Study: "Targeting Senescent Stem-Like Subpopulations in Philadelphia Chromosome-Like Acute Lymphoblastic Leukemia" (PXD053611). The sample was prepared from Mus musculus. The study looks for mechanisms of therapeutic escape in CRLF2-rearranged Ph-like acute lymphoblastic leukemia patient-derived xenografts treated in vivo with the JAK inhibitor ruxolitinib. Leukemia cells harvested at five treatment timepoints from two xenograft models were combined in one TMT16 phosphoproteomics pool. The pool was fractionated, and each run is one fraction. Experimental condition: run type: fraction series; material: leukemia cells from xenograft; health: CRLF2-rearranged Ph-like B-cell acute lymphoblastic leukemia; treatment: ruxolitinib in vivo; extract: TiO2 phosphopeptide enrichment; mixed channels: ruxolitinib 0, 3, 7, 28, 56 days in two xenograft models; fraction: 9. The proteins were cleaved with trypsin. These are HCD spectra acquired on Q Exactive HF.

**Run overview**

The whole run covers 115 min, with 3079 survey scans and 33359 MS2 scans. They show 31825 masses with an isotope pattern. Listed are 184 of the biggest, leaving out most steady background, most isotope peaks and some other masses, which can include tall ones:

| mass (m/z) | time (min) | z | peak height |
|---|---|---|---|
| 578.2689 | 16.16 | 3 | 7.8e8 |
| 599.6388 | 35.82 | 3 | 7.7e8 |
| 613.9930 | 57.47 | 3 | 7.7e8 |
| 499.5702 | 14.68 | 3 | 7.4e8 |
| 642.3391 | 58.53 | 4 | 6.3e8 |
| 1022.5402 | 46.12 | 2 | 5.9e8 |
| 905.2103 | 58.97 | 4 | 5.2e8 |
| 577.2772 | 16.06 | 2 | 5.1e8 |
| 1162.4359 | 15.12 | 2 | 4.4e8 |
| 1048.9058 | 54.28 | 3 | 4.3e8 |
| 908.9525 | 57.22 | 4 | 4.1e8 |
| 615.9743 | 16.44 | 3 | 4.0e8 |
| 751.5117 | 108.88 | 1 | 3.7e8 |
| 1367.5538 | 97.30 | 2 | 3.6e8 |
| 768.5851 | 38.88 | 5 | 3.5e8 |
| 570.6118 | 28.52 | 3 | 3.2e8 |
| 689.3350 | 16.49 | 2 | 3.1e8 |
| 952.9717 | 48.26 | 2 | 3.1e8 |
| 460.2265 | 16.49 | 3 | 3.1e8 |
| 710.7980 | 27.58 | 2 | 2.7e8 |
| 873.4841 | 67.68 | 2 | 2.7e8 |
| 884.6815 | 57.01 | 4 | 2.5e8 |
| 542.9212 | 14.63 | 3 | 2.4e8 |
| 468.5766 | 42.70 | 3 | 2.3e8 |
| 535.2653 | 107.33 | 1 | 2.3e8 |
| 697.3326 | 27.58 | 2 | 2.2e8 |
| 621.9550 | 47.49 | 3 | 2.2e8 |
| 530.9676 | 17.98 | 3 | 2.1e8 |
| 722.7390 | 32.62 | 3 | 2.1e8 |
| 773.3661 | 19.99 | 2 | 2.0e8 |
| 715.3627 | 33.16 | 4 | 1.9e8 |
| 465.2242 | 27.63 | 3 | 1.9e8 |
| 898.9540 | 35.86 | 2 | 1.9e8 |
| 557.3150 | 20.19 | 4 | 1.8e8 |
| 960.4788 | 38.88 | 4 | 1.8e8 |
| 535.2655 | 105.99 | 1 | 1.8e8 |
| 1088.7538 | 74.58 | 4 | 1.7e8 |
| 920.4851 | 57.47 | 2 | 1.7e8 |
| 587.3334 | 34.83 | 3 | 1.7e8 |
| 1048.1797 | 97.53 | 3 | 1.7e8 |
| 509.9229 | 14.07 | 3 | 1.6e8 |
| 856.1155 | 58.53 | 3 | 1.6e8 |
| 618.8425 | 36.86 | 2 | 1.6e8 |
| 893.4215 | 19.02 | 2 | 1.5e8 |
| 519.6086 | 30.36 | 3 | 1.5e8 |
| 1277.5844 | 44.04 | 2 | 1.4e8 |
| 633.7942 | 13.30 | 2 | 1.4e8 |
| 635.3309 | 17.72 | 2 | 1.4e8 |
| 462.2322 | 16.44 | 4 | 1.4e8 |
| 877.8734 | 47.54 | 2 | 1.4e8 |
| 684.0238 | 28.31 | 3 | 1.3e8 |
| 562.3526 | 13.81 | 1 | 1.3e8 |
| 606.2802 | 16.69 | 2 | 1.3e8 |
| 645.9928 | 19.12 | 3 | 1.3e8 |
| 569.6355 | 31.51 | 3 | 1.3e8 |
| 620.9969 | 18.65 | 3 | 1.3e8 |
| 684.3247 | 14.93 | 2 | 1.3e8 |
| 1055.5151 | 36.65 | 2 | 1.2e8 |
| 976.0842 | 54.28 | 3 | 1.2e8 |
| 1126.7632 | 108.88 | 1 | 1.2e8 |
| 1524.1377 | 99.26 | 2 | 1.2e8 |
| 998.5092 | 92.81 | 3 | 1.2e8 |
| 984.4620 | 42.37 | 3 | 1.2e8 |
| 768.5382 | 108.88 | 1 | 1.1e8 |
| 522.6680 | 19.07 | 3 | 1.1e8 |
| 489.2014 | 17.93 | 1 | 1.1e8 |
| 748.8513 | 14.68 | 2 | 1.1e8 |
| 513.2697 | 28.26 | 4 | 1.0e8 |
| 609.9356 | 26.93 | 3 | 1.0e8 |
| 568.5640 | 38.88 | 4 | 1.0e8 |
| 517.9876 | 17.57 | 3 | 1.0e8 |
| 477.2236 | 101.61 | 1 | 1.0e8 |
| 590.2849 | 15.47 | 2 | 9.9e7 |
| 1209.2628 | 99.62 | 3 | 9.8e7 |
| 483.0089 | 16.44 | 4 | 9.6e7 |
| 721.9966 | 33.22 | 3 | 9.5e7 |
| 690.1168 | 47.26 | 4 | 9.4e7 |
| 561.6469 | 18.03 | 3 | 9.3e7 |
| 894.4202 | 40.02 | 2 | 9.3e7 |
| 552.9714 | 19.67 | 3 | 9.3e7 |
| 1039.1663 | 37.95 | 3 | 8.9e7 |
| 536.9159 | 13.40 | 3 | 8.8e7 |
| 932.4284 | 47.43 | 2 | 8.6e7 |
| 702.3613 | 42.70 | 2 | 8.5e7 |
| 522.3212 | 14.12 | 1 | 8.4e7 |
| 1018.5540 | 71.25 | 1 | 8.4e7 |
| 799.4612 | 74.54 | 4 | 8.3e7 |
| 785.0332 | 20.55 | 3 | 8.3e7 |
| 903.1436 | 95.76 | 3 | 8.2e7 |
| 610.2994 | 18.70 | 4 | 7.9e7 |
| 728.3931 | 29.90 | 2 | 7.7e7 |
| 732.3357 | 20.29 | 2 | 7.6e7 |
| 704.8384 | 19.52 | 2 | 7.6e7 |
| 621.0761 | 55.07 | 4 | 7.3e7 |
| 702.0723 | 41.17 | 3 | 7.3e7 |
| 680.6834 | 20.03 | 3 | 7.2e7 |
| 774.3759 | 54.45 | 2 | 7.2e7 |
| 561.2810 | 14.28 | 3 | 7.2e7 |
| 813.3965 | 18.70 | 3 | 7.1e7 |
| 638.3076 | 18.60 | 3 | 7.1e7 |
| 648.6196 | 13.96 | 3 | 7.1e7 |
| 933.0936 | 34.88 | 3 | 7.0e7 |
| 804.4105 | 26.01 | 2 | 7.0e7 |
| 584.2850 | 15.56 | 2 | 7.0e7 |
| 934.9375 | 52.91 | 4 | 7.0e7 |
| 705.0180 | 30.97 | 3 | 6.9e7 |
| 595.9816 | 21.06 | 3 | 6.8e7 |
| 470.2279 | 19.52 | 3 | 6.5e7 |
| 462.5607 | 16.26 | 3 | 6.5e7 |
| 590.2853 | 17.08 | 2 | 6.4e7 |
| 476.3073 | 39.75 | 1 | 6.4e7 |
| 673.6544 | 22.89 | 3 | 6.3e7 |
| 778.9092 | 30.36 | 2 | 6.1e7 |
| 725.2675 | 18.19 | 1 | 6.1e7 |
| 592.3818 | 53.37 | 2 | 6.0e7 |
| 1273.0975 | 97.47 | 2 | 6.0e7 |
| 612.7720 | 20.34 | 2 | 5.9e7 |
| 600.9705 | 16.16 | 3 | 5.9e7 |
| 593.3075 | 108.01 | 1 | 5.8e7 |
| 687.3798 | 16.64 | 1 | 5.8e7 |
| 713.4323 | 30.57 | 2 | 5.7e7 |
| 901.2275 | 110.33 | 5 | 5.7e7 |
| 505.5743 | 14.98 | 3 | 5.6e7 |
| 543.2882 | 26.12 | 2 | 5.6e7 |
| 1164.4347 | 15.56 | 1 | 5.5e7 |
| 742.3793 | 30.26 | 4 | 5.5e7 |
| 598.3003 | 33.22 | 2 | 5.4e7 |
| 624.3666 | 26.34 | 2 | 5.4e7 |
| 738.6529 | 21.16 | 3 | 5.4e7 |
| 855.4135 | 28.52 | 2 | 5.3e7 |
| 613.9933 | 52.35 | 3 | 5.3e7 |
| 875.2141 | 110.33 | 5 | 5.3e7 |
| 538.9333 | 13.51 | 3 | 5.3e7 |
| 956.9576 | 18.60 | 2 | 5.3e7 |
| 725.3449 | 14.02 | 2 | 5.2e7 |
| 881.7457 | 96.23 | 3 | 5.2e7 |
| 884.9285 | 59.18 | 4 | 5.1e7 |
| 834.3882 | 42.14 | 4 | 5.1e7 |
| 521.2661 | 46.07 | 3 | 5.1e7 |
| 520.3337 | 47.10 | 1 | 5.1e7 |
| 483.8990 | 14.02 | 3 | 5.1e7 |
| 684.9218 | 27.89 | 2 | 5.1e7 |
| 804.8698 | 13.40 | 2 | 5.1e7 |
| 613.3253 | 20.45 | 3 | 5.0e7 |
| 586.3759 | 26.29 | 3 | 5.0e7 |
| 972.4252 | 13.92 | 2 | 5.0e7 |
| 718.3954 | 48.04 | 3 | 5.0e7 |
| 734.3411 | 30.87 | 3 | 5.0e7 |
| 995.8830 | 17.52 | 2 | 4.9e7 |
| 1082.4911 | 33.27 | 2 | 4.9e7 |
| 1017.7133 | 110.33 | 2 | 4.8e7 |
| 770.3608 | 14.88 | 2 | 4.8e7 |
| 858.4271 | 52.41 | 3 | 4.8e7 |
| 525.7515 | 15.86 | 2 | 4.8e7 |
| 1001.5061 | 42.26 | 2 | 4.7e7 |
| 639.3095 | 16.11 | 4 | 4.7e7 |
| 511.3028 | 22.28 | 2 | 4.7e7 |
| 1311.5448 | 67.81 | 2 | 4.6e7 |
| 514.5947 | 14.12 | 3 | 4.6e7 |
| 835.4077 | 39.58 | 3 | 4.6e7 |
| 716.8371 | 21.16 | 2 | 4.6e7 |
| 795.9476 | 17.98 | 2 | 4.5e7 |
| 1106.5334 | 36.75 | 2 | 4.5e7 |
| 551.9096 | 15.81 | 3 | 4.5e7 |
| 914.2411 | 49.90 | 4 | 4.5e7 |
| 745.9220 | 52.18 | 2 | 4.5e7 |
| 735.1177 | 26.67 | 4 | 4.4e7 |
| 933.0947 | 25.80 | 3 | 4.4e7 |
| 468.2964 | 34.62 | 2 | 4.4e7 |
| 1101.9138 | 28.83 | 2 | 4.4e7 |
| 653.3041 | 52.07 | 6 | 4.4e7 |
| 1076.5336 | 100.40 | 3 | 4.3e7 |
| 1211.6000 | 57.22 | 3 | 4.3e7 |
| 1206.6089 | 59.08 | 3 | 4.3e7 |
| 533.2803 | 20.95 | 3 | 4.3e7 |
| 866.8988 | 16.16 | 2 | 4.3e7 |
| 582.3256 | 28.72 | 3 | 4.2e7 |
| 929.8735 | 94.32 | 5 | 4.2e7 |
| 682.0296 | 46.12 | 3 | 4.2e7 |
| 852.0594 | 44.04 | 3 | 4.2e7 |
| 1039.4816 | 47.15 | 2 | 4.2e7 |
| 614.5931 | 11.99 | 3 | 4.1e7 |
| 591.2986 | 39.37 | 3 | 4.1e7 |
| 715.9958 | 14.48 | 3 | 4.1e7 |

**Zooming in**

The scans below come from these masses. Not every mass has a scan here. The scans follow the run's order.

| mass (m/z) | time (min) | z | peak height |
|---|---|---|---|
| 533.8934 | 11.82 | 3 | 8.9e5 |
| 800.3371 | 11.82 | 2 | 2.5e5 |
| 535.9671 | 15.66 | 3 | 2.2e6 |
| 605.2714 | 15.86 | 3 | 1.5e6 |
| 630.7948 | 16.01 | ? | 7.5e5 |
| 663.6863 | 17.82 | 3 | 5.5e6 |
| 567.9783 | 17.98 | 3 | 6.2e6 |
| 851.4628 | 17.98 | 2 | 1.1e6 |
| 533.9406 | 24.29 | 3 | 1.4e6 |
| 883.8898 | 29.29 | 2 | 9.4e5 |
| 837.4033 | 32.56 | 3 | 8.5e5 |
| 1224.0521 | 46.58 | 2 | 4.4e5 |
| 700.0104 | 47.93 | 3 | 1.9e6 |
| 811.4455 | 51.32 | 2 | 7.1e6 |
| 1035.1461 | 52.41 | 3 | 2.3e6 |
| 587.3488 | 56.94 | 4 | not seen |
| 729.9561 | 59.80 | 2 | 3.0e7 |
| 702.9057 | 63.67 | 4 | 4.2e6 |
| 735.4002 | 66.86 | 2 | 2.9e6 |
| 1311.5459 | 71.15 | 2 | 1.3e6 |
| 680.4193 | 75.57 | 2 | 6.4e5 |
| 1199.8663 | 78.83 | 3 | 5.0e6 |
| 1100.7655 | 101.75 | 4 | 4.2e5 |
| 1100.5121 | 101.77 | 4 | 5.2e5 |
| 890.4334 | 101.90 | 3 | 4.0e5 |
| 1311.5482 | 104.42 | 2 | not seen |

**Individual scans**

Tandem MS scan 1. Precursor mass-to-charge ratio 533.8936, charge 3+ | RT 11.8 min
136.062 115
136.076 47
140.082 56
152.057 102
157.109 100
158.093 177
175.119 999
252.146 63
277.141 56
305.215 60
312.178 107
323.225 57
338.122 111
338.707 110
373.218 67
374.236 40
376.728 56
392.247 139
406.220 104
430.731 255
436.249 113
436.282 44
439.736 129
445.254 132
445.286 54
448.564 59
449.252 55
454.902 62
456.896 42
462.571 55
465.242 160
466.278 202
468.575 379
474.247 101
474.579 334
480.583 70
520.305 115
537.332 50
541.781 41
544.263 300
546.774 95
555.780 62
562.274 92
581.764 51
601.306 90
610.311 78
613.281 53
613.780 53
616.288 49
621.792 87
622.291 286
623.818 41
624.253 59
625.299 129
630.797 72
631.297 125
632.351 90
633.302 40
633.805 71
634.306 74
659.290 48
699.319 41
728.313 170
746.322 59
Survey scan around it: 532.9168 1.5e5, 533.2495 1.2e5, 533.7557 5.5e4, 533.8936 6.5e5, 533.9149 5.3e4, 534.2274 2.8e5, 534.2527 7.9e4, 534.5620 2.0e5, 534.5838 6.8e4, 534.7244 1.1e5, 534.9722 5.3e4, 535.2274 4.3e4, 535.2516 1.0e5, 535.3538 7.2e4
Best hit: (tmtpro)-SQRS(ph)DS(ph)YHR (prob. 95%)
Peak annotations: immonium Y (136.076); y1-H2O (157.109); y1-NH3 (158.093); y1 (175.119); intact tag (305.215); y2 (312.178); b3++ (338.707); b4-H3PO4++ (373.218); b1 (392.247); b5-H3PO4++ (430.731); b2 (520.305); y4-H3PO4 (544.263); y5-H3PO4 (659.290)

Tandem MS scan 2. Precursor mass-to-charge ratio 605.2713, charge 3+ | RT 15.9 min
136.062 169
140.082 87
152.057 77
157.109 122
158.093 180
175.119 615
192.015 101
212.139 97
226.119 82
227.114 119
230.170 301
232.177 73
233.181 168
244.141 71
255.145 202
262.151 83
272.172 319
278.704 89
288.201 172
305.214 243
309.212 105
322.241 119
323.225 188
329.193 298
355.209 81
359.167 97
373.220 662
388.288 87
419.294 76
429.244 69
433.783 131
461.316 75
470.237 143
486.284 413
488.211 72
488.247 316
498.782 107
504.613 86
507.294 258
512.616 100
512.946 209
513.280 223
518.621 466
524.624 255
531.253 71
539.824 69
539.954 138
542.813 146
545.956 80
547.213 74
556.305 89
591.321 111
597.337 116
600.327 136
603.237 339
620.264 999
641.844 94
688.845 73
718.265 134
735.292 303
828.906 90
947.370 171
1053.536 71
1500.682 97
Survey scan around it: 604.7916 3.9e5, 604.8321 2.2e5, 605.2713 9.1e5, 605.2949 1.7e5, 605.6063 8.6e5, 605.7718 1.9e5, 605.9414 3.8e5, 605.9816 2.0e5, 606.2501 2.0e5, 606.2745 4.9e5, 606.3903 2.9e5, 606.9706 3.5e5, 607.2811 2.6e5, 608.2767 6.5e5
Best hit: (tmtpro)-RRS(ph)M(ox)S(ph)IDDTPR (prob. 95%)
Peak annotations: y1-H2O (157.109); y1-NH3 (158.093); y1 (175.119); y2-NH3 (255.145); y2 (272.172); intact tag (305.214); b2++ (309.212); y3-H2O (355.209); y3 (373.220); b1 (461.316); y4-H2O (470.237); y4 (488.247)

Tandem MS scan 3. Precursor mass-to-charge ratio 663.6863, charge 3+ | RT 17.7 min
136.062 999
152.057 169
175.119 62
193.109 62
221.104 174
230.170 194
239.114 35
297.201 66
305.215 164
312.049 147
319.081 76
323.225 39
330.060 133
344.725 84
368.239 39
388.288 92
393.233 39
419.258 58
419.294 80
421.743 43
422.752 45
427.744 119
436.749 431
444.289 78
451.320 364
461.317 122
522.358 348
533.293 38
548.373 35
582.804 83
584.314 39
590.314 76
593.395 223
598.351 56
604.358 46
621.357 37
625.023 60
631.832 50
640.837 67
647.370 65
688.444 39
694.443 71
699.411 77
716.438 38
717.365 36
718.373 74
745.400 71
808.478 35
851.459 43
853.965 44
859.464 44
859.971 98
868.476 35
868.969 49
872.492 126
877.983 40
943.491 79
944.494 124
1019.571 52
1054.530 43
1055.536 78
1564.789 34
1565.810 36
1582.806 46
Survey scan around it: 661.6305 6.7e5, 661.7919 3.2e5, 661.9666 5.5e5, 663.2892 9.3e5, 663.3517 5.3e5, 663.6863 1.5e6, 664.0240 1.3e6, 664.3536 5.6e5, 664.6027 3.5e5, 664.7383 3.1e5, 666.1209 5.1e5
Best hit: (tmtpro)-RPSAS(ph)SPNNTAAK(tmtpro) (prob. 55%); (tmtpro)-RPSASS(ph)PNNTAAK(tmtpro) (prob. 45%)
The doubt is over which residue is modified.
Peak annotations for the first candidate: y3++ (297.201); intact tag (305.215); b5-H3PO4++ (393.233); b6-H3PO4++ (436.749); y1 (451.320); b1 (461.317); y2 (522.358); y3 (593.395); a4 (688.444); y4 (694.443); b4-NH3 (699.411); b4 (716.438); y5 (808.478); b6-H3PO4 (872.492)

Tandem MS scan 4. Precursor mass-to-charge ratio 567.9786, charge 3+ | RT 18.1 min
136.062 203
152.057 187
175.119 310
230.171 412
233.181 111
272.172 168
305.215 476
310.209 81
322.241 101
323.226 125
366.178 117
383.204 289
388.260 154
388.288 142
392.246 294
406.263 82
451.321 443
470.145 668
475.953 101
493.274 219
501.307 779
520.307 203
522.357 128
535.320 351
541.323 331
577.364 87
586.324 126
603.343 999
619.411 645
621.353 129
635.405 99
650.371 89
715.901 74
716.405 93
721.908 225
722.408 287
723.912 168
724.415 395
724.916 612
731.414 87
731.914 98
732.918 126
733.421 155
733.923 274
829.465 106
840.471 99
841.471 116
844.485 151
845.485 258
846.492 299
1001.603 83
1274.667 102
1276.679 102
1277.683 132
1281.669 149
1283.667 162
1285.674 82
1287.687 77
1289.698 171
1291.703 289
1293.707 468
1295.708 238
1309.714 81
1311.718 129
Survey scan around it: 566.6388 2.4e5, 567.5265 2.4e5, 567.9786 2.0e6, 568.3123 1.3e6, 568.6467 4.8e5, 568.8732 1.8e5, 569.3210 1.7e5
Best hit: (tmtpro)-SQT(ph)PERPAK(tmtpro) (prob. 99%)
Peak annotations: intact tag (305.215); y3++ (310.209); int. PER (383.204); y4++ (388.260); b1 (392.246); y1 (451.321); b6-H3PO4++ (493.274); y6++ (501.307); b2 (520.307); y2 (522.357); parent-H3PO4+++ (535.320); b3-H3PO4 (603.343); y3 (619.411); y6 (1001.603)

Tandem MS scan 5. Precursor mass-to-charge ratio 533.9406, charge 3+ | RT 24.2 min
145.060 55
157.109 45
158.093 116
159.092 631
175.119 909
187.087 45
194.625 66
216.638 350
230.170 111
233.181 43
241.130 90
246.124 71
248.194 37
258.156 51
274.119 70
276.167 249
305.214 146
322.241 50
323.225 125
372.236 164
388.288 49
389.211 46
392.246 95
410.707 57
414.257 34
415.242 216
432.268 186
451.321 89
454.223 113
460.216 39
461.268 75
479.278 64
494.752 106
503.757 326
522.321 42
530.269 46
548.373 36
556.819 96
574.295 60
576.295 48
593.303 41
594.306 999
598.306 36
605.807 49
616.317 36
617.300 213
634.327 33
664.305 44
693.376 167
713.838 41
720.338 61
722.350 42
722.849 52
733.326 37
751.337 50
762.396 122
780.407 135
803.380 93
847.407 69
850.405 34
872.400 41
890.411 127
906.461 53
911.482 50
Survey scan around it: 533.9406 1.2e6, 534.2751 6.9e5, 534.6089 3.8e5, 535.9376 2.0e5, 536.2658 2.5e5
Best hit: (tmtpro)-SSDVSWSDTRR (prob. 99%)
Peak annotations: y1-H2O (157.109); y1-NH3 (158.093); immonium W (159.092); y1 (175.119); y3++ (216.638); int. SW-CO (246.124); int. TR (258.156); int. SW (274.119); intact tag (305.214); b1 (392.246); y6++ (410.707); y3-H2O (414.257); y3-NH3 (415.242); y3 (432.268); y7++ (454.223); int. VSWS (460.216); b2-H2O (461.268); b2 (479.278); y8-H2O++ (494.752); y8++ (503.757); y4-NH3 (530.269); b3-H2O (576.295); b3 (594.306); y5-H2O (616.317); y5-NH3 (617.300); y5 (634.327); b4 (693.376); b5-H2O (762.396); b5 (780.407); y6-NH3 (803.380); y7-NH3 (890.411)

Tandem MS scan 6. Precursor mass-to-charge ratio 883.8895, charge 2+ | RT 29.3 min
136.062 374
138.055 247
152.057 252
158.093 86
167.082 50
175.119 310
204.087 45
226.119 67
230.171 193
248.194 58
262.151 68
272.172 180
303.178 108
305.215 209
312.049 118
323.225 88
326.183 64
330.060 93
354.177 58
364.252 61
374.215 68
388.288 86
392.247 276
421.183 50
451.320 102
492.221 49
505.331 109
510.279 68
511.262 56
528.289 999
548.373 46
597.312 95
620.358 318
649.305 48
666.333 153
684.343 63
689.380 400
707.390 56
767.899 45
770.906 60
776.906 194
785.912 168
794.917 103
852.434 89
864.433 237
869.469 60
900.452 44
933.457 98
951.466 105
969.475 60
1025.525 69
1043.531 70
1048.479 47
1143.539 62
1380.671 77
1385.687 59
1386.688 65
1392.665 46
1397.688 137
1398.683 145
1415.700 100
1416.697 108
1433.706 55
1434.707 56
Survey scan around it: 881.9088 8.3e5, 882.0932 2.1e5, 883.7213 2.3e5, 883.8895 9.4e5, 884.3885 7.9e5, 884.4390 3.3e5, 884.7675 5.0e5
Best hit: (tmtpro)-SLDSPT(ph)SS(ph)PGAGAR (prob. 55%); (tmtpro)-SLDS(ph)PTSS(ph)PGAGAR (prob. 40%); (tmtpro)-SLDSPTS(ph)S(ph)PGAGAR (prob. 5%)
The doubt is over which residue is modified.
Peak annotations for the first candidate: y1-NH3 (158.093); y1 (175.119); int. PGA (226.119); y3 (303.178); intact tag (305.215); int. PGAGA (354.177); a1 (364.252); y4 (374.215); b1 (392.247); b2 (505.331); y6-NH3 (511.262); y6 (528.289); y7-H3PO4 (597.312); b3 (620.358); y8-H3PO4 (684.343); b4-H2O (689.380); b4 (707.390)

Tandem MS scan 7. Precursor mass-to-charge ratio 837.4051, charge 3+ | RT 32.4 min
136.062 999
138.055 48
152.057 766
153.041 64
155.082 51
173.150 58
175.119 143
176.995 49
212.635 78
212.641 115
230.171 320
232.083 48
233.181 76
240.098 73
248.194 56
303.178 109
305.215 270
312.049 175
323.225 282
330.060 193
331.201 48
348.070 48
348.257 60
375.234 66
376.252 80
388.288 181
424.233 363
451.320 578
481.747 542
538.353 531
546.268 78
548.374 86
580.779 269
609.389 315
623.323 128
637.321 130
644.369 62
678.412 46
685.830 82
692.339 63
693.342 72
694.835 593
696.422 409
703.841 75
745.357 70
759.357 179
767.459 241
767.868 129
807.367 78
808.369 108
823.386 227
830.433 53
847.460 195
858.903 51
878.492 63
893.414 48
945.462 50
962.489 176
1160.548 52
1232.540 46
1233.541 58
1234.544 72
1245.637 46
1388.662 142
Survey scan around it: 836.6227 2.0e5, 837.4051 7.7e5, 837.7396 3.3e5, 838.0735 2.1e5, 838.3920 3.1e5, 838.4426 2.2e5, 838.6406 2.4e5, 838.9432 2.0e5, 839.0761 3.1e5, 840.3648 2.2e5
Best hit: (tmtpro)-AREADDES(ph)LDEQASASK(tmtpro) (prob. 99%)
Peak annotations: intact tag (305.215); b3++ (331.201); a1 (348.257); b1 (376.252); b5++ (424.233); y1 (451.320); b6++ (481.747); y2 (538.353); b7++ (546.268); b8-H3PO4++ (580.779); y3 (609.389); b9-H3PO4++ (637.321); b3-NH3 (644.369); y4-H2O (678.412); b10-H3PO4++ (694.835); y4 (696.422); b11-H3PO4++ (759.357); y5 (767.459); b12-H3PO4++ (823.386); b5-NH3 (830.433); b5 (847.460); b13-H3PO4++ (858.903); y6-NH3 (878.492); b6-NH3 (945.462); b6 (962.489); b8-H3PO4 (1160.548); b10-H3PO4 (1388.662)

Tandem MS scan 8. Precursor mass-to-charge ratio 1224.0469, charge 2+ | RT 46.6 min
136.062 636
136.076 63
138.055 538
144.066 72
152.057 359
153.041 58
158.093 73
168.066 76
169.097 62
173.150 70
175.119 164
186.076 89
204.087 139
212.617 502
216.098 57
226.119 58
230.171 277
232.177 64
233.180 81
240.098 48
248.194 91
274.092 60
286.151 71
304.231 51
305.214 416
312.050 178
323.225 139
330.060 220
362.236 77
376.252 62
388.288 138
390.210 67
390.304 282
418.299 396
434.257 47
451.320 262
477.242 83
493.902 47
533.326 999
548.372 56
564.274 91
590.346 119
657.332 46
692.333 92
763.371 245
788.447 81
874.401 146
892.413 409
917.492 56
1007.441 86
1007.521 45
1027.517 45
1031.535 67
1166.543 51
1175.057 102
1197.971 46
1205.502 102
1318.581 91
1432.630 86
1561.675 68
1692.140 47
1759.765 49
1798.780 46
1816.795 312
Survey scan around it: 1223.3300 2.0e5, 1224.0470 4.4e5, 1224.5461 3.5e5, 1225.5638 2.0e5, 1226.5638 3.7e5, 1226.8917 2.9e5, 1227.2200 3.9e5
Best hit: (tmtpro)-LDGPTENIS(ph)EDEAQSSSQR (prob. 99%)
Peak annotations: y1-NH3 (158.093); y1 (175.119); int. QS (216.098); y2-NH3 (286.151); intact tag (305.214); y3 (390.210); a1 (390.304); b1 (418.299); y4 (477.242); b2 (533.326); y5 (564.274); b3 (590.346); y6 (692.333); y7 (763.371); b5 (788.447); y8-H2O (874.401); y8 (892.413); b6 (917.492); y9 (1007.441); b7 (1031.535); parent-H3PO4++ (1175.057); y11-H3PO4 (1205.502); y12-H3PO4 (1318.581); y13-H3PO4 (1432.630); y14-H3PO4 (1561.675); y16-H3PO4 (1759.765); y17-H3PO4 (1816.795)

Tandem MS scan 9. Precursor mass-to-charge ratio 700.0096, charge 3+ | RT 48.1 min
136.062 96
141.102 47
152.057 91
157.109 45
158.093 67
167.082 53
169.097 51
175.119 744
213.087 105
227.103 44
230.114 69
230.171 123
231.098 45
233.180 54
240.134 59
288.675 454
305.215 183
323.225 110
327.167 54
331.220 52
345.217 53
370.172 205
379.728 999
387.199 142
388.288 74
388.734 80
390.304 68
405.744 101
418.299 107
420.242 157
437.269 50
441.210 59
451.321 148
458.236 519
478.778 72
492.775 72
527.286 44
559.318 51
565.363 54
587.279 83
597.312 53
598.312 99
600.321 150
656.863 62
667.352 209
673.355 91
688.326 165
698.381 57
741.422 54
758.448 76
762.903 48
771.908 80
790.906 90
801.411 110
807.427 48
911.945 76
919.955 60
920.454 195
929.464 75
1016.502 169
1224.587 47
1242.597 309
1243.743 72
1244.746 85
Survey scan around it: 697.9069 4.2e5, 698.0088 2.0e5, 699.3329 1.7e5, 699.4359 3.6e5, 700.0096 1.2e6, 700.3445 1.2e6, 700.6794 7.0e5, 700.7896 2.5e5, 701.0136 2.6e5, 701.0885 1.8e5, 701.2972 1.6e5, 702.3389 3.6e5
Best hit: (tmtpro)-ERLS(ph)PDSQLTEAPDR (prob. 99%)
Peak annotations: y1-H2O (157.109); y1-NH3 (158.093); y1 (175.119); intact tag (305.215); y3-NH3 (370.172); y3 (387.199); y4-NH3 (441.210); y4 (458.236); b6-H3PO4++ (492.775); y5 (587.279); b8-H3PO4++ (600.321); b9-H3PO4++ (656.863); parent-H3PO4+++ (667.352); y6 (688.326); b11-H3PO4++ (771.908); y7 (801.411); b12-H3PO4++ (807.427); y8 (929.464); y9 (1016.502)

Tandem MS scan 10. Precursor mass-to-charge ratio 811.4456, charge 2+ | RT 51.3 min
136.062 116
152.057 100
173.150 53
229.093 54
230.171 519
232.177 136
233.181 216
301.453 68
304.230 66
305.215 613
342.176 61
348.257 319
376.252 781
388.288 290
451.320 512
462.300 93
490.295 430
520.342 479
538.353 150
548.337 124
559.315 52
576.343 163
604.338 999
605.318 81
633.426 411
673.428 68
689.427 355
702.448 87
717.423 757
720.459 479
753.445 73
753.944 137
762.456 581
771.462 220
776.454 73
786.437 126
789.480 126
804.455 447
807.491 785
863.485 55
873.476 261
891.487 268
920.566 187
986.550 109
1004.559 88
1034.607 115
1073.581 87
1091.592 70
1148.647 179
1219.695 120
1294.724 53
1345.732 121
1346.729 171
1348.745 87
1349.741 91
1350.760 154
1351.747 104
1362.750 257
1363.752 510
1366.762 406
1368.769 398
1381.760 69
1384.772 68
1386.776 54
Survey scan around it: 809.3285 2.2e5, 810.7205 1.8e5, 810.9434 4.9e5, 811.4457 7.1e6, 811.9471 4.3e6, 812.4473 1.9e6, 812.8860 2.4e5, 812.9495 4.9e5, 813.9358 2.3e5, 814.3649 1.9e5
Best hit: (tmtpro)-ANNLSSLS(ph)K(tmtpro) (prob. 99%)
Peak annotations: int. NN (229.093); intact tag (305.215); int. NNL (342.176); a1 (348.257); b1 (376.252); y1 (451.320); a2 (462.300); b2 (490.295); y2-H3PO4 (520.342); a3 (576.343); b3 (604.338); y3-H3PO4 (633.426); a4 (689.427); b4 (717.423); y4-H3PO4 (720.459); parent-H3PO4++ (762.456); a5 (776.454); b5-H2O (786.437); b5 (804.455); y5-H3PO4 (807.491); b6-H2O (873.476); b6 (891.487); y6-H3PO4 (920.566)

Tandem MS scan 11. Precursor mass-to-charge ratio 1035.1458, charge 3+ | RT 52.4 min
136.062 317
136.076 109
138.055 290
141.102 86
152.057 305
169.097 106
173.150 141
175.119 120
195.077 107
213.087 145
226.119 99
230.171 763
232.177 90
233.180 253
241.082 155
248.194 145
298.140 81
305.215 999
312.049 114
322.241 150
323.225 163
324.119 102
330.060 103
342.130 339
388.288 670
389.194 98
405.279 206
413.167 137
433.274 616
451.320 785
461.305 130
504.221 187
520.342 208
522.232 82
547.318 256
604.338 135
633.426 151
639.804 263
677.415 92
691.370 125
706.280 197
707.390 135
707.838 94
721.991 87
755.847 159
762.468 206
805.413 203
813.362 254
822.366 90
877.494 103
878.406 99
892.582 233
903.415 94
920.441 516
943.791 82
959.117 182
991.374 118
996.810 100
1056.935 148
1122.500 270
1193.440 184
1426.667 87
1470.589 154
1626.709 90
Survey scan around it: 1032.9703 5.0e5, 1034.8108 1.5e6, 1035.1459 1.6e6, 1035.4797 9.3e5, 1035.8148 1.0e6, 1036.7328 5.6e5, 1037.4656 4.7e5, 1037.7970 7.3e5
Best hit: (tmtpro)-QNGSNDSDRY(ph)S(ph)DNDEGK(tmtpro)K(tmtpro) as its M+2 isotope (prob. 95%)
Peak annotations: immonium Y (136.076); intact tag (305.215); a1 (405.279); b1 (433.274); y1 (451.320); b2 (547.318); b3 (604.338); b9++ (639.804); b4 (691.370); y7++ (707.390); b5 (805.413); b6-NH3 (903.415); b6 (920.441); b8 (1122.500)

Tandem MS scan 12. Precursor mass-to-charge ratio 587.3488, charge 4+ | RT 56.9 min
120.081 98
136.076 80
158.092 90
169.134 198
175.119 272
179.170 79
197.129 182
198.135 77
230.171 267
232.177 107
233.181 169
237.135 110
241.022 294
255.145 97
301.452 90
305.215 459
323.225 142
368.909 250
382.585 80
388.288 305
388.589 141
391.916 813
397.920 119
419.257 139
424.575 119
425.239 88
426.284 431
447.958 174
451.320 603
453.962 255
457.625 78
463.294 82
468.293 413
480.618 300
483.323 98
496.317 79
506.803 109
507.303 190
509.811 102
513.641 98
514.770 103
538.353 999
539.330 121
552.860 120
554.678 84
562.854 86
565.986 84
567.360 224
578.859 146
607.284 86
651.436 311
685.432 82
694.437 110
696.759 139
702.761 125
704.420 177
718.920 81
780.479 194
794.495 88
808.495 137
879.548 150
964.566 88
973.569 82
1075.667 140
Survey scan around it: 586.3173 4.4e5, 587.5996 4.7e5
Best hit: (tmtpro)-NK(tmtpro)PRS(ph)PVVELSK(tmtpro) (prob. 99%)
Peak annotations: intact tag (305.215); b4+++ (368.909); b1 (419.257); b5+++ (424.575); int. PVVE (425.239); b2++ (426.284); y1 (451.320); y2 (538.353); b4++ (552.860); parent-H3PO4++++ (562.854); b9+++ (565.986); y3 (651.436); b7-H3PO4++ (685.432); y4 (780.479); y5 (879.548); y11++ (964.566); y7 (1075.667)

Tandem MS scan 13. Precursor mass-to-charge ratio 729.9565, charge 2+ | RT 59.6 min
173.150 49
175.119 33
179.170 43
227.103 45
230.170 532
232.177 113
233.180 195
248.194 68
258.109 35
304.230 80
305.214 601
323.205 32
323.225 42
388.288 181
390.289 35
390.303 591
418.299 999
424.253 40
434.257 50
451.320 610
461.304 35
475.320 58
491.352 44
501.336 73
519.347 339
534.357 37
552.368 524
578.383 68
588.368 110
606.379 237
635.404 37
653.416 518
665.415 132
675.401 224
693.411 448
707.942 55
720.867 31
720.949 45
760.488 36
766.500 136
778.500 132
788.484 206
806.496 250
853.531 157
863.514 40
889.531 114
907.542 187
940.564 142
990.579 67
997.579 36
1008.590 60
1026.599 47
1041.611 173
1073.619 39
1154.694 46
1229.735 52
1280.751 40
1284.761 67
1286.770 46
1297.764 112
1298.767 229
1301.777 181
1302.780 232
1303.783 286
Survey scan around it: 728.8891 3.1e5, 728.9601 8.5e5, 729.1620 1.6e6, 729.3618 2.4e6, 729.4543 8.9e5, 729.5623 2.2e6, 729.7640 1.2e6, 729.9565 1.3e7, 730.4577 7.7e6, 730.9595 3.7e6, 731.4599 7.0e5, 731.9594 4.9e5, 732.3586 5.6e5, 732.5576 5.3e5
Best hit: (tmtpro)-LTSTVTTK(tmtpro) (prob. 70%)
Peak annotations: intact tag (305.214); a1 (390.303); b1 (418.299); y1 (451.320); a2 (491.352); b2-H2O (501.336); b2 (519.347); y2-H2O (534.357); y2 (552.368); a3 (578.383); b3-H2O (588.368); b3 (606.379); y3-H2O (635.404); y3 (653.416); parent-H2O++ (720.949); a5 (778.500); b5-H2O (788.484); b5 (806.496); y5 (853.531); b6-H2O (889.531); b6 (907.542); y6 (940.564); b7-H2O (990.579); b7 (1008.590); y7 (1041.611)

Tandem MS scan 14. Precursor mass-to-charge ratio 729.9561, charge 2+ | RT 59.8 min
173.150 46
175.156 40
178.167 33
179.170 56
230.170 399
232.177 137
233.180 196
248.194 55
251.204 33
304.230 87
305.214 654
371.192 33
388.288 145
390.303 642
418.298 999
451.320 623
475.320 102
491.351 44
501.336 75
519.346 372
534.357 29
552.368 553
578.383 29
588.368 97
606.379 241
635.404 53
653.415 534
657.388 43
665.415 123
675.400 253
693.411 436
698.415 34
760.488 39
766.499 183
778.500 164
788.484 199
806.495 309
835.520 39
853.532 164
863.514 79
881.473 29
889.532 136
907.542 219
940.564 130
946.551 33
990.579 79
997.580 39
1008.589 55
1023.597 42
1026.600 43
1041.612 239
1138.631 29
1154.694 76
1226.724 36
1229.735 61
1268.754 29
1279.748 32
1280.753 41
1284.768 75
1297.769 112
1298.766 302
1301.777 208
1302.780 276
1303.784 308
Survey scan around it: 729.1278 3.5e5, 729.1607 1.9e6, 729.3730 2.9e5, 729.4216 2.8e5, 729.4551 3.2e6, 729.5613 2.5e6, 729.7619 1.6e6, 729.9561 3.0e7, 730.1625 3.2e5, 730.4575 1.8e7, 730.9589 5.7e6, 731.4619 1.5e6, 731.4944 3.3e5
Best hit: (tmtpro)-LTSTVTTK(tmtpro) (prob. 70%)
Peak annotations: intact tag (305.214); a1 (390.303); b1 (418.298); y1 (451.320); a2 (491.351); b2-H2O (501.336); b2 (519.346); y2-H2O (534.357); y2 (552.368); a3 (578.383); b3-H2O (588.368); b3 (606.379); y3-H2O (635.404); y3 (653.415); a5 (778.500); b5-H2O (788.484); b5 (806.495); y5-H2O (835.520); y5 (853.532); b6-H2O (889.532); b6 (907.542); y6 (940.564); b7-H2O (990.579); b7 (1008.589); y7-H2O (1023.597); y7 (1041.612)

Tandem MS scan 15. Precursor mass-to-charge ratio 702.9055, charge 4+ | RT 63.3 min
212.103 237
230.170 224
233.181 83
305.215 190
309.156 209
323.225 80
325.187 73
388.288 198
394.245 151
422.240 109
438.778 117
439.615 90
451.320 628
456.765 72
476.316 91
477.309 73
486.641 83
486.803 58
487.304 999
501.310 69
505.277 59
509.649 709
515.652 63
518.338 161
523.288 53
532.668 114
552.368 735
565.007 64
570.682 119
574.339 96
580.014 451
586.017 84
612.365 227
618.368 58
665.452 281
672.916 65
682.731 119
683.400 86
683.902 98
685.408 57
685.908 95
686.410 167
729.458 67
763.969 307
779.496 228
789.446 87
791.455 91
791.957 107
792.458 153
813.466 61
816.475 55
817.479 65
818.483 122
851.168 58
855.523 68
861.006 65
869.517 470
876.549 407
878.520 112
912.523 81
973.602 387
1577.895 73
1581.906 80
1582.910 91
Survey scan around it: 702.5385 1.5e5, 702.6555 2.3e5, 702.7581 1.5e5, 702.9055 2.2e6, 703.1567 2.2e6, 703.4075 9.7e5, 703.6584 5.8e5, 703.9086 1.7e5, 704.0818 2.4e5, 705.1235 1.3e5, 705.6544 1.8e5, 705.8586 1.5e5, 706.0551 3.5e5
Best hit: (tmtpro)-GRPPAEK(tmtpro)LS(ph)PNPPNLTK(tmtpro) (prob. 99%)
Peak annotations: int. PN (212.103); intact tag (305.215); int. PNP (309.156); int. PNL (325.187); int. PPNL (422.240); y5++ (438.778); y1 (451.320); b6++ (456.765); b8+++ (486.641); y6++ (487.304); b2-NH3 (501.310); b2 (518.338); int. PPNLT (523.288); y2 (552.368); y3 (665.452); b7++ (672.916); y10-H3PO4++ (683.902); b8++ (729.458); b9-H3PO4++ (763.969); y4 (779.496); b11-H3PO4++ (869.517); y5 (876.549); b6 (912.523); y6 (973.602)

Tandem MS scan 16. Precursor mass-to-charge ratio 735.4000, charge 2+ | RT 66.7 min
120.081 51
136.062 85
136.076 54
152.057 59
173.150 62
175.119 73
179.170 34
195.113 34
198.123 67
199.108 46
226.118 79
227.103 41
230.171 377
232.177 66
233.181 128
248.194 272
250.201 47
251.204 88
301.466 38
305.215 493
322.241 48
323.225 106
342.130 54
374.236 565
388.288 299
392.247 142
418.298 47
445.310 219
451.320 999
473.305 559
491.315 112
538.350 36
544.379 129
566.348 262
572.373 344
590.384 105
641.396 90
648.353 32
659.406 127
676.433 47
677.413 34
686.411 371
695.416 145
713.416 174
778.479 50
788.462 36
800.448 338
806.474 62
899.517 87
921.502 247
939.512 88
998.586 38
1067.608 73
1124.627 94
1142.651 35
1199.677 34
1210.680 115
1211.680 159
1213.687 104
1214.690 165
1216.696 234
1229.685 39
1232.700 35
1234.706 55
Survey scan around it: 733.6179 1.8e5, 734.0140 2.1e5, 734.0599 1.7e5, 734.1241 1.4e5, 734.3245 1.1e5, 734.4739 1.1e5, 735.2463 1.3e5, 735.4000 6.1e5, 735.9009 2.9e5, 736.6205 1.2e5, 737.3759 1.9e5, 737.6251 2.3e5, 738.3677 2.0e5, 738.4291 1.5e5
Best hit: (tmtpro)-S(ph)VVSFDK(tmtpro) (prob. 99%)
Peak annotations: immonium F (120.081); intact tag (305.215); y1 (451.320); b2-H3PO4 (473.305); y2 (566.348); b3-H3PO4 (572.373); b4-H3PO4 (659.406); parent-H3PO4++ (686.411); y3 (713.416); y4 (800.448); b5-H3PO4 (806.474); y5 (899.517); b6-H3PO4 (921.502); y6 (998.586)

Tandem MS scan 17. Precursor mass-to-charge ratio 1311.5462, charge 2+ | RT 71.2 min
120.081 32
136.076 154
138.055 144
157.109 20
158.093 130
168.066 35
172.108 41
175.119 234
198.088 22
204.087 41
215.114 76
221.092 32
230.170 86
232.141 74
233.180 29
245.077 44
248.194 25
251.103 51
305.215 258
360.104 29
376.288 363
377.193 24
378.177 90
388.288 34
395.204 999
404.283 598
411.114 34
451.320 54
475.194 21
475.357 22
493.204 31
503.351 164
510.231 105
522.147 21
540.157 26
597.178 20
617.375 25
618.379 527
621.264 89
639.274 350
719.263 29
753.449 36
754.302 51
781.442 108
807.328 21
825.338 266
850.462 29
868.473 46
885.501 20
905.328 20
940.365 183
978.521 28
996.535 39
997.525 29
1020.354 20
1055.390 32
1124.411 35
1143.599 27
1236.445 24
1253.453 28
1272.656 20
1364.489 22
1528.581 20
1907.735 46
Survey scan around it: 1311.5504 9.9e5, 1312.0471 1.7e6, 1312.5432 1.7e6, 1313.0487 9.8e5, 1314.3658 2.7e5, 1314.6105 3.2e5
Best hit: (tmtpro)-VVDYSQFQES(ph)DDADEDYGR (prob. 99%)
Peak annotations: immonium F (120.081); immonium Y (136.076); y1-H2O (157.109); y1-NH3 (158.093); y1 (175.119); y2-NH3 (215.114); int. YG (221.092); y2 (232.141); int. DE (245.077); int. YS (251.103); intact tag (305.215); int. DED (360.104); a1 (376.288); y3-H2O (377.193); y3-NH3 (378.177); y3 (395.204); b1 (404.283); a2 (475.357); y4-NH3 (493.204); b2 (503.351); y4 (510.231); b3 (618.379); y5-H2O (621.264); y5 (639.274); a4 (753.449); y6 (754.302); b4 (781.442); y7-H2O (807.328); y7 (825.338); b5-H2O (850.462); b5 (868.473); y8 (940.365); b6-H2O (978.521); b6 (996.535); y9 (1055.390); y10-H3PO4 (1124.411); b7 (1143.599); y11-H3PO4 (1253.453); y13-H3PO4 (1528.581)

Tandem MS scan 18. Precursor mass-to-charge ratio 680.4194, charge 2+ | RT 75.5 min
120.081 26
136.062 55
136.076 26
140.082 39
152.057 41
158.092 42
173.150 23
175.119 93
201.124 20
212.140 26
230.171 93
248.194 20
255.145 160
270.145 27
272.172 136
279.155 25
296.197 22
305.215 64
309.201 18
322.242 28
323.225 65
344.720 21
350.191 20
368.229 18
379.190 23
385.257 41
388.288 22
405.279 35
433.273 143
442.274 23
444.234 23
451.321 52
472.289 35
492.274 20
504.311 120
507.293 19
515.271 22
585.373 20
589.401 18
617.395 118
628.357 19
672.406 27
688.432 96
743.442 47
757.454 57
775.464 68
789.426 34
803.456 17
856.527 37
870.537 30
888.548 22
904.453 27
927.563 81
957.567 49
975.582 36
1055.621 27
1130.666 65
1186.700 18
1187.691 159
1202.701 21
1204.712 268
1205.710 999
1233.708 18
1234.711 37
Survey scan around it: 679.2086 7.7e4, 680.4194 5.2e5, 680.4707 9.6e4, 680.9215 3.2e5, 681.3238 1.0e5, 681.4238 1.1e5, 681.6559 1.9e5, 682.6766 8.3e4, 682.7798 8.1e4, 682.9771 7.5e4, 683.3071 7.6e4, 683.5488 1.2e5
Best hit: (tmtpro)-QALASISLPR (prob. 99%)
Peak annotations: y1-NH3 (158.092); y1 (175.119); y2-NH3 (255.145); y2 (272.172); intact tag (305.215); y3-NH3 (368.229); y3 (385.257); a1 (405.279); b1 (433.273); y4 (472.289); b2 (504.311); y5 (585.373); a3 (589.401); b3 (617.395); y6 (672.406); b4 (688.432); y7 (743.442); b5-H2O (757.454); b5 (775.464); y8 (856.527); b6-H2O (870.537); b6 (888.548); y9 (927.563); b7-H2O (957.567); b7 (975.582)

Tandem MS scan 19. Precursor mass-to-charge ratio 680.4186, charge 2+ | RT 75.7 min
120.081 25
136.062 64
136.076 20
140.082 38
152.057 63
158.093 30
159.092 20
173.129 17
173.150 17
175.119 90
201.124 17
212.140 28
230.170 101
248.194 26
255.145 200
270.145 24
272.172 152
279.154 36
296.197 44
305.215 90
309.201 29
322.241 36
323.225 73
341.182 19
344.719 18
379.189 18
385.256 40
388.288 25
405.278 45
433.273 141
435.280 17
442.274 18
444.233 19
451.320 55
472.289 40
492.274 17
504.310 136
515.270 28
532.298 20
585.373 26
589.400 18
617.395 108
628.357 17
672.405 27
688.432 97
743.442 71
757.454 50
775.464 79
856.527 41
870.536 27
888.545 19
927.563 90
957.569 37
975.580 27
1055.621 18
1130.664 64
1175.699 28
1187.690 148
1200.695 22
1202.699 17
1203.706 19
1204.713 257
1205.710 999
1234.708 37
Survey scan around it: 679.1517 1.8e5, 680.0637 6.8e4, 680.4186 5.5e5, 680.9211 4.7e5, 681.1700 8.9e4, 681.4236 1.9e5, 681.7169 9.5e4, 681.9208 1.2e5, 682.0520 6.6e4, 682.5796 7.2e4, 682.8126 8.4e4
Same precursor as scan 18 and at about the same time. Shared peaks include scan 18's y2, y3, y4, y5, y6, y7, y8 and y9.
Best hit: (tmtpro)-QALASISLPR (prob. 99%)
Peak annotations: y1-NH3 (158.093); y1 (175.119); y2-NH3 (255.145); y2 (272.172); intact tag (305.215); y3 (385.256); a1 (405.278); b1 (433.273); y4 (472.289); b2 (504.310); y5 (585.373); a3 (589.400); b3 (617.395); y6 (672.405); b4 (688.432); y7 (743.442); b5-H2O (757.454); b5 (775.464); y8 (856.527); b6-H2O (870.536); b6 (888.545); y9 (927.563); b7-H2O (957.569); b7 (975.580)

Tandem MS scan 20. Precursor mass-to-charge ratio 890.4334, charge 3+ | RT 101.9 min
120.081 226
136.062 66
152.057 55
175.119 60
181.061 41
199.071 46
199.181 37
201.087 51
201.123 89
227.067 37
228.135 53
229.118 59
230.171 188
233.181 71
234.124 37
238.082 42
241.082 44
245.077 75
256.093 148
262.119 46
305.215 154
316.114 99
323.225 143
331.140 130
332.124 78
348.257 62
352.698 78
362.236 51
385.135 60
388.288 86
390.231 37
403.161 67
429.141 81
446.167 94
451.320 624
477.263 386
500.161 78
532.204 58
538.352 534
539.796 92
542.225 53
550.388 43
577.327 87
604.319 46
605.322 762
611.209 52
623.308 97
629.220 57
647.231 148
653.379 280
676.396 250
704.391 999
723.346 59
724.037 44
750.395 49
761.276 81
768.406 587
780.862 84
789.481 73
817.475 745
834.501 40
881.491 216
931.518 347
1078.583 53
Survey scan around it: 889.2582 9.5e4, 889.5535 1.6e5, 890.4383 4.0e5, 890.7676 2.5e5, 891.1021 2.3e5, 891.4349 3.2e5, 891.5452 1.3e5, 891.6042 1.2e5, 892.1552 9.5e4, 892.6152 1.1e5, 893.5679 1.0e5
Best hit: (tmtpro)-GDQVLNFS(ph)DAEDLIDDSK(tmtpro) (prob. 99%)
Peak annotations: immonium F (120.081); int. AE (201.087); int. DL-CO (201.123); int. ED-H2O (227.067); int. QV (228.135); int. DL (229.118); int. NF-CO (234.124); int. ED (245.077); int. NF (262.119); intact tag (305.215); int. DAE (316.114); b1 (362.236); y1 (451.320); b2 (477.263); y2 (538.352); a3 (577.327); b3 (605.322); y3 (653.379); a4 (676.396); b4 (704.391); y4-H2O (750.395); y4 (768.406); a5 (789.481); b5 (817.475); y5 (881.491); b6 (931.518); b7 (1078.583)

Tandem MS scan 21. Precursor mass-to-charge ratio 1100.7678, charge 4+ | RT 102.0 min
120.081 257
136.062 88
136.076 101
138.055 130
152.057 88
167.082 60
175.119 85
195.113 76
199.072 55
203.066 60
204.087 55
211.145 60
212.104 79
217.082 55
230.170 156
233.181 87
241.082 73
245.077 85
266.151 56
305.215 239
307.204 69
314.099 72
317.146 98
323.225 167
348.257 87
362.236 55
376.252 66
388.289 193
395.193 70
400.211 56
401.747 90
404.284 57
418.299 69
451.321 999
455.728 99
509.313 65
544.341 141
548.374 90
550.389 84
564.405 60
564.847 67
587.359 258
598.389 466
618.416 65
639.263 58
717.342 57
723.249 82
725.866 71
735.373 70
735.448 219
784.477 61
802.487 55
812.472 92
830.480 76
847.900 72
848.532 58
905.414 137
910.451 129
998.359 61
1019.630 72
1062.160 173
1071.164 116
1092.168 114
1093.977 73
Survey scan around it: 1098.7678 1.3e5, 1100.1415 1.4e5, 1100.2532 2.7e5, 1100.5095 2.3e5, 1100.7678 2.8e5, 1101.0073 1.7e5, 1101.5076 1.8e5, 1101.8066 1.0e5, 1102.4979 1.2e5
Best hit: [+304.2071]-GRS[+79.9663]PQPPAEEDEDDFDDTLVAIDTYNC[+58.0055]DLHFK[+304.2071] as its M+1 isotope (prob. 85%); [+304.2071]-GRS[+79.9663]PQPPAEEDEDDFDDTLVAIDTYN[+0.9840]C[+58.0055]DLHFK[+304.2071] (prob. 5%)
A deamidated peptide is hard to tell from a heavier isotope of the unmodified one.
Peak annotations for the first candidate: immonium F (120.081); immonium Y (136.076); int. PP (195.113); int. DT-H2O (199.072); int. DT (217.082); int. ED (245.077); int. PPA (266.151); intact tag (305.215); b1 (362.236); int. PPAE (395.193); y1 (451.321); b5++ (455.728); b3-H3PO4 (587.359); y2 (598.389); int. PPAEED (639.263); b10++ (717.342); b11-H3PO4++ (725.866); y3 (735.448); b5-H3PO4 (812.472); b13-H3PO4++ (847.900); y4 (848.532); b14-H3PO4++ (905.414); b5 (910.451); b17-H3PO4++ (1093.977)

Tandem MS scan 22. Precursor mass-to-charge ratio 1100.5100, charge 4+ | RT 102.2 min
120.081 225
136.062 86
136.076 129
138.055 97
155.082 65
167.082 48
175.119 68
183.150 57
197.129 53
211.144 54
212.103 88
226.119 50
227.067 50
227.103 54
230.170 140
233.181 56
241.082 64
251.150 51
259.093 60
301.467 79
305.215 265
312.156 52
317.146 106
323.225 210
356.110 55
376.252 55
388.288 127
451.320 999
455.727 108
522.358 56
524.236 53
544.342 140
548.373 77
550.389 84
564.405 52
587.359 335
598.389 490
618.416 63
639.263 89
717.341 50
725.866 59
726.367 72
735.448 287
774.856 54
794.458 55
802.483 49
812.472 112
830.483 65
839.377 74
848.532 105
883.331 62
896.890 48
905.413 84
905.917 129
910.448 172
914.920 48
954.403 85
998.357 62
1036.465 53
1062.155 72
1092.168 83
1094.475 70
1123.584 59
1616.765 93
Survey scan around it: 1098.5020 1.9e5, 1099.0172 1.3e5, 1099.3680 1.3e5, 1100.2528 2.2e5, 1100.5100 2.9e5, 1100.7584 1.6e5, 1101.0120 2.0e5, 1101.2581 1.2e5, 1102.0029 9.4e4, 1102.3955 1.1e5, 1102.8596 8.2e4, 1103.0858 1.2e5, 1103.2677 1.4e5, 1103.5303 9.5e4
Best hit: [+304.2071]-GRS[+79.9663]PQPPAEEDEDDFDDTLVAIDTYNC[+58.0055]DLHFK[+304.2071] (prob. 90%)
Peak annotations: immonium F (120.081); immonium Y (136.076); int. PQ (226.119); int. EE-H2O (241.082); int. LH (251.150); int. EE (259.093); intact tag (305.215); y1 (451.320); b5++ (455.727); int. PPAEE (524.236); b3-H3PO4 (587.359); y2 (598.389); int. PPAEED (639.263); b10++ (717.341); b11-H3PO4++ (725.866); b11-H3PO4++ isotope (726.367); y3 (735.448); b11++ (774.856); b5-H3PO4 (812.472); b12++ (839.377); y4 (848.532); b13++ (896.890); b14-H3PO4++ (905.413); b14-H3PO4++ isotope (905.917); b5 (910.448); b14++ (954.403); b16-H3PO4++ (1036.465)

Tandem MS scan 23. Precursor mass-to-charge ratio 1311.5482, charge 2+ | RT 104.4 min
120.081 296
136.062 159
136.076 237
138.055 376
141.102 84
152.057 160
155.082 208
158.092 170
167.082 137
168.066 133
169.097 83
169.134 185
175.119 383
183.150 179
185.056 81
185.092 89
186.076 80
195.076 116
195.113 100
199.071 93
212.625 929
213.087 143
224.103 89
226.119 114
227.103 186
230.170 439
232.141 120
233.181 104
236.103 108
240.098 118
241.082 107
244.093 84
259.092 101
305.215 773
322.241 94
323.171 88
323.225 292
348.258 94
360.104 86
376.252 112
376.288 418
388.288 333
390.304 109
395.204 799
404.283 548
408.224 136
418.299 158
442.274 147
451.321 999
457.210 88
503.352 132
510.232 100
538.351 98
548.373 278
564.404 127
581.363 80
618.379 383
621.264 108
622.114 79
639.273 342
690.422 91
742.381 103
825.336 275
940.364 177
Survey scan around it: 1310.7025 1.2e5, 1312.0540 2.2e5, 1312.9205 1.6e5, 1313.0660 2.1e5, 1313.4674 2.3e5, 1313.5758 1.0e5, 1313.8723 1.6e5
Same precursor as scan 17, but 33 min later. A modification may sit on another residue here, which would move the fragments between the two sites. Recurring here: scan 17's b3, y1, y2, y3, y4, y5, y7 and y8.
Best hit: (tmtpro)-VVDYS(ph)QFQESDDADEDYGR (prob. 75%); (tmtpro)-VVDY(ph)SQFQESDDADEDYGR (prob. 15%); (tmtpro)-VVDYSQFQES(ph)DDADEDYGR (prob. 5%)
The doubt is over which residue is modified.
Peak annotations for the first candidate: immonium F (120.081); immonium Y (136.076); y1-NH3 (158.092); y1 (175.119); y2 (232.141); intact tag (305.215); int. DED (360.104); a1 (376.288); y3 (395.204); b1 (404.283); b2 (503.352); y4 (510.232); b3 (618.379); y5-H2O (621.264); y5 (639.273); y7 (825.336); y8 (940.364)

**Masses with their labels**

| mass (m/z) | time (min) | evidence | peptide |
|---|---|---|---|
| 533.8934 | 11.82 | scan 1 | (tmtpro)-SQRS(ph)DS(ph)YHR |
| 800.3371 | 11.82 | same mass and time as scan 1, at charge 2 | (tmtpro)-SQRS(ph)DS(ph)YHR |
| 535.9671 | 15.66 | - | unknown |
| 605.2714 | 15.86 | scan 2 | (tmtpro)-RRS(ph)M(ox)S(ph)IDDTPR |
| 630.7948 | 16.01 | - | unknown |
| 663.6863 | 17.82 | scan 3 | (tmtpro)-RPSAS(ph)SPNNTAAK(tmtpro) (site uncertain) |
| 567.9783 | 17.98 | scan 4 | (tmtpro)-SQT(ph)PERPAK(tmtpro) |
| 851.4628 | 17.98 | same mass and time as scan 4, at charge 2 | (tmtpro)-SQT(ph)PERPAK(tmtpro) |
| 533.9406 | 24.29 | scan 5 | (tmtpro)-SSDVSWSDTRR |
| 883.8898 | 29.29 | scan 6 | (tmtpro)-SLDSPT(ph)SS(ph)PGAGAR (site uncertain) |
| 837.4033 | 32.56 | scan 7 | (tmtpro)-AREADDES(ph)LDEQASASK(tmtpro) |
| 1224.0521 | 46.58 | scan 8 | (tmtpro)-LDGPTENIS(ph)EDEAQSSSQR |
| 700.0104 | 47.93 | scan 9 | (tmtpro)-ERLS(ph)PDSQLTEAPDR |
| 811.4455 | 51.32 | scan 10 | (tmtpro)-ANNLSSLS(ph)K(tmtpro) |
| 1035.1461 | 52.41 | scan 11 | (tmtpro)-QNGSNDSDRY(ph)S(ph)DNDEGK(tmtpro)K(tmtpro) as its M+2 isotope |
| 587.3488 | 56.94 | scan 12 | (tmtpro)-NK(tmtpro)PRS(ph)PVVELSK(tmtpro) |
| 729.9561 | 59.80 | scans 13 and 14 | (tmtpro)-LTSTVTTK(tmtpro) (uncertain) |
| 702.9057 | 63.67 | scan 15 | (tmtpro)-GRPPAEK(tmtpro)LS(ph)PNPPNLTK(tmtpro) |
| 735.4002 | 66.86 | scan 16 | (tmtpro)-S(ph)VVSFDK(tmtpro) |
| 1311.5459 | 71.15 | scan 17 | (tmtpro)-VVDYSQFQES(ph)DDADEDYGR |
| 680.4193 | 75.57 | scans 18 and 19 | (tmtpro)-QALASISLPR |
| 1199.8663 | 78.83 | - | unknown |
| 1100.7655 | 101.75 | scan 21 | [+304.2071]-GRS[+79.9663]PQPPAEEDEDDFDDTLVAIDTYNC[+58.0055]DLHFK[+304.2071] as its M+1 isotope |
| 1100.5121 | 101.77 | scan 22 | [+304.2071]-GRS[+79.9663]PQPPAEEDEDDFDDTLVAIDTYNC[+58.0055]DLHFK[+304.2071] |
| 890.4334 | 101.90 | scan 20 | (tmtpro)-GDQVLNFS(ph)DAEDLIDDSK(tmtpro) |
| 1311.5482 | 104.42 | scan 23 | (tmtpro)-VVDYS(ph)QFQESDDADEDYGR (site uncertain) |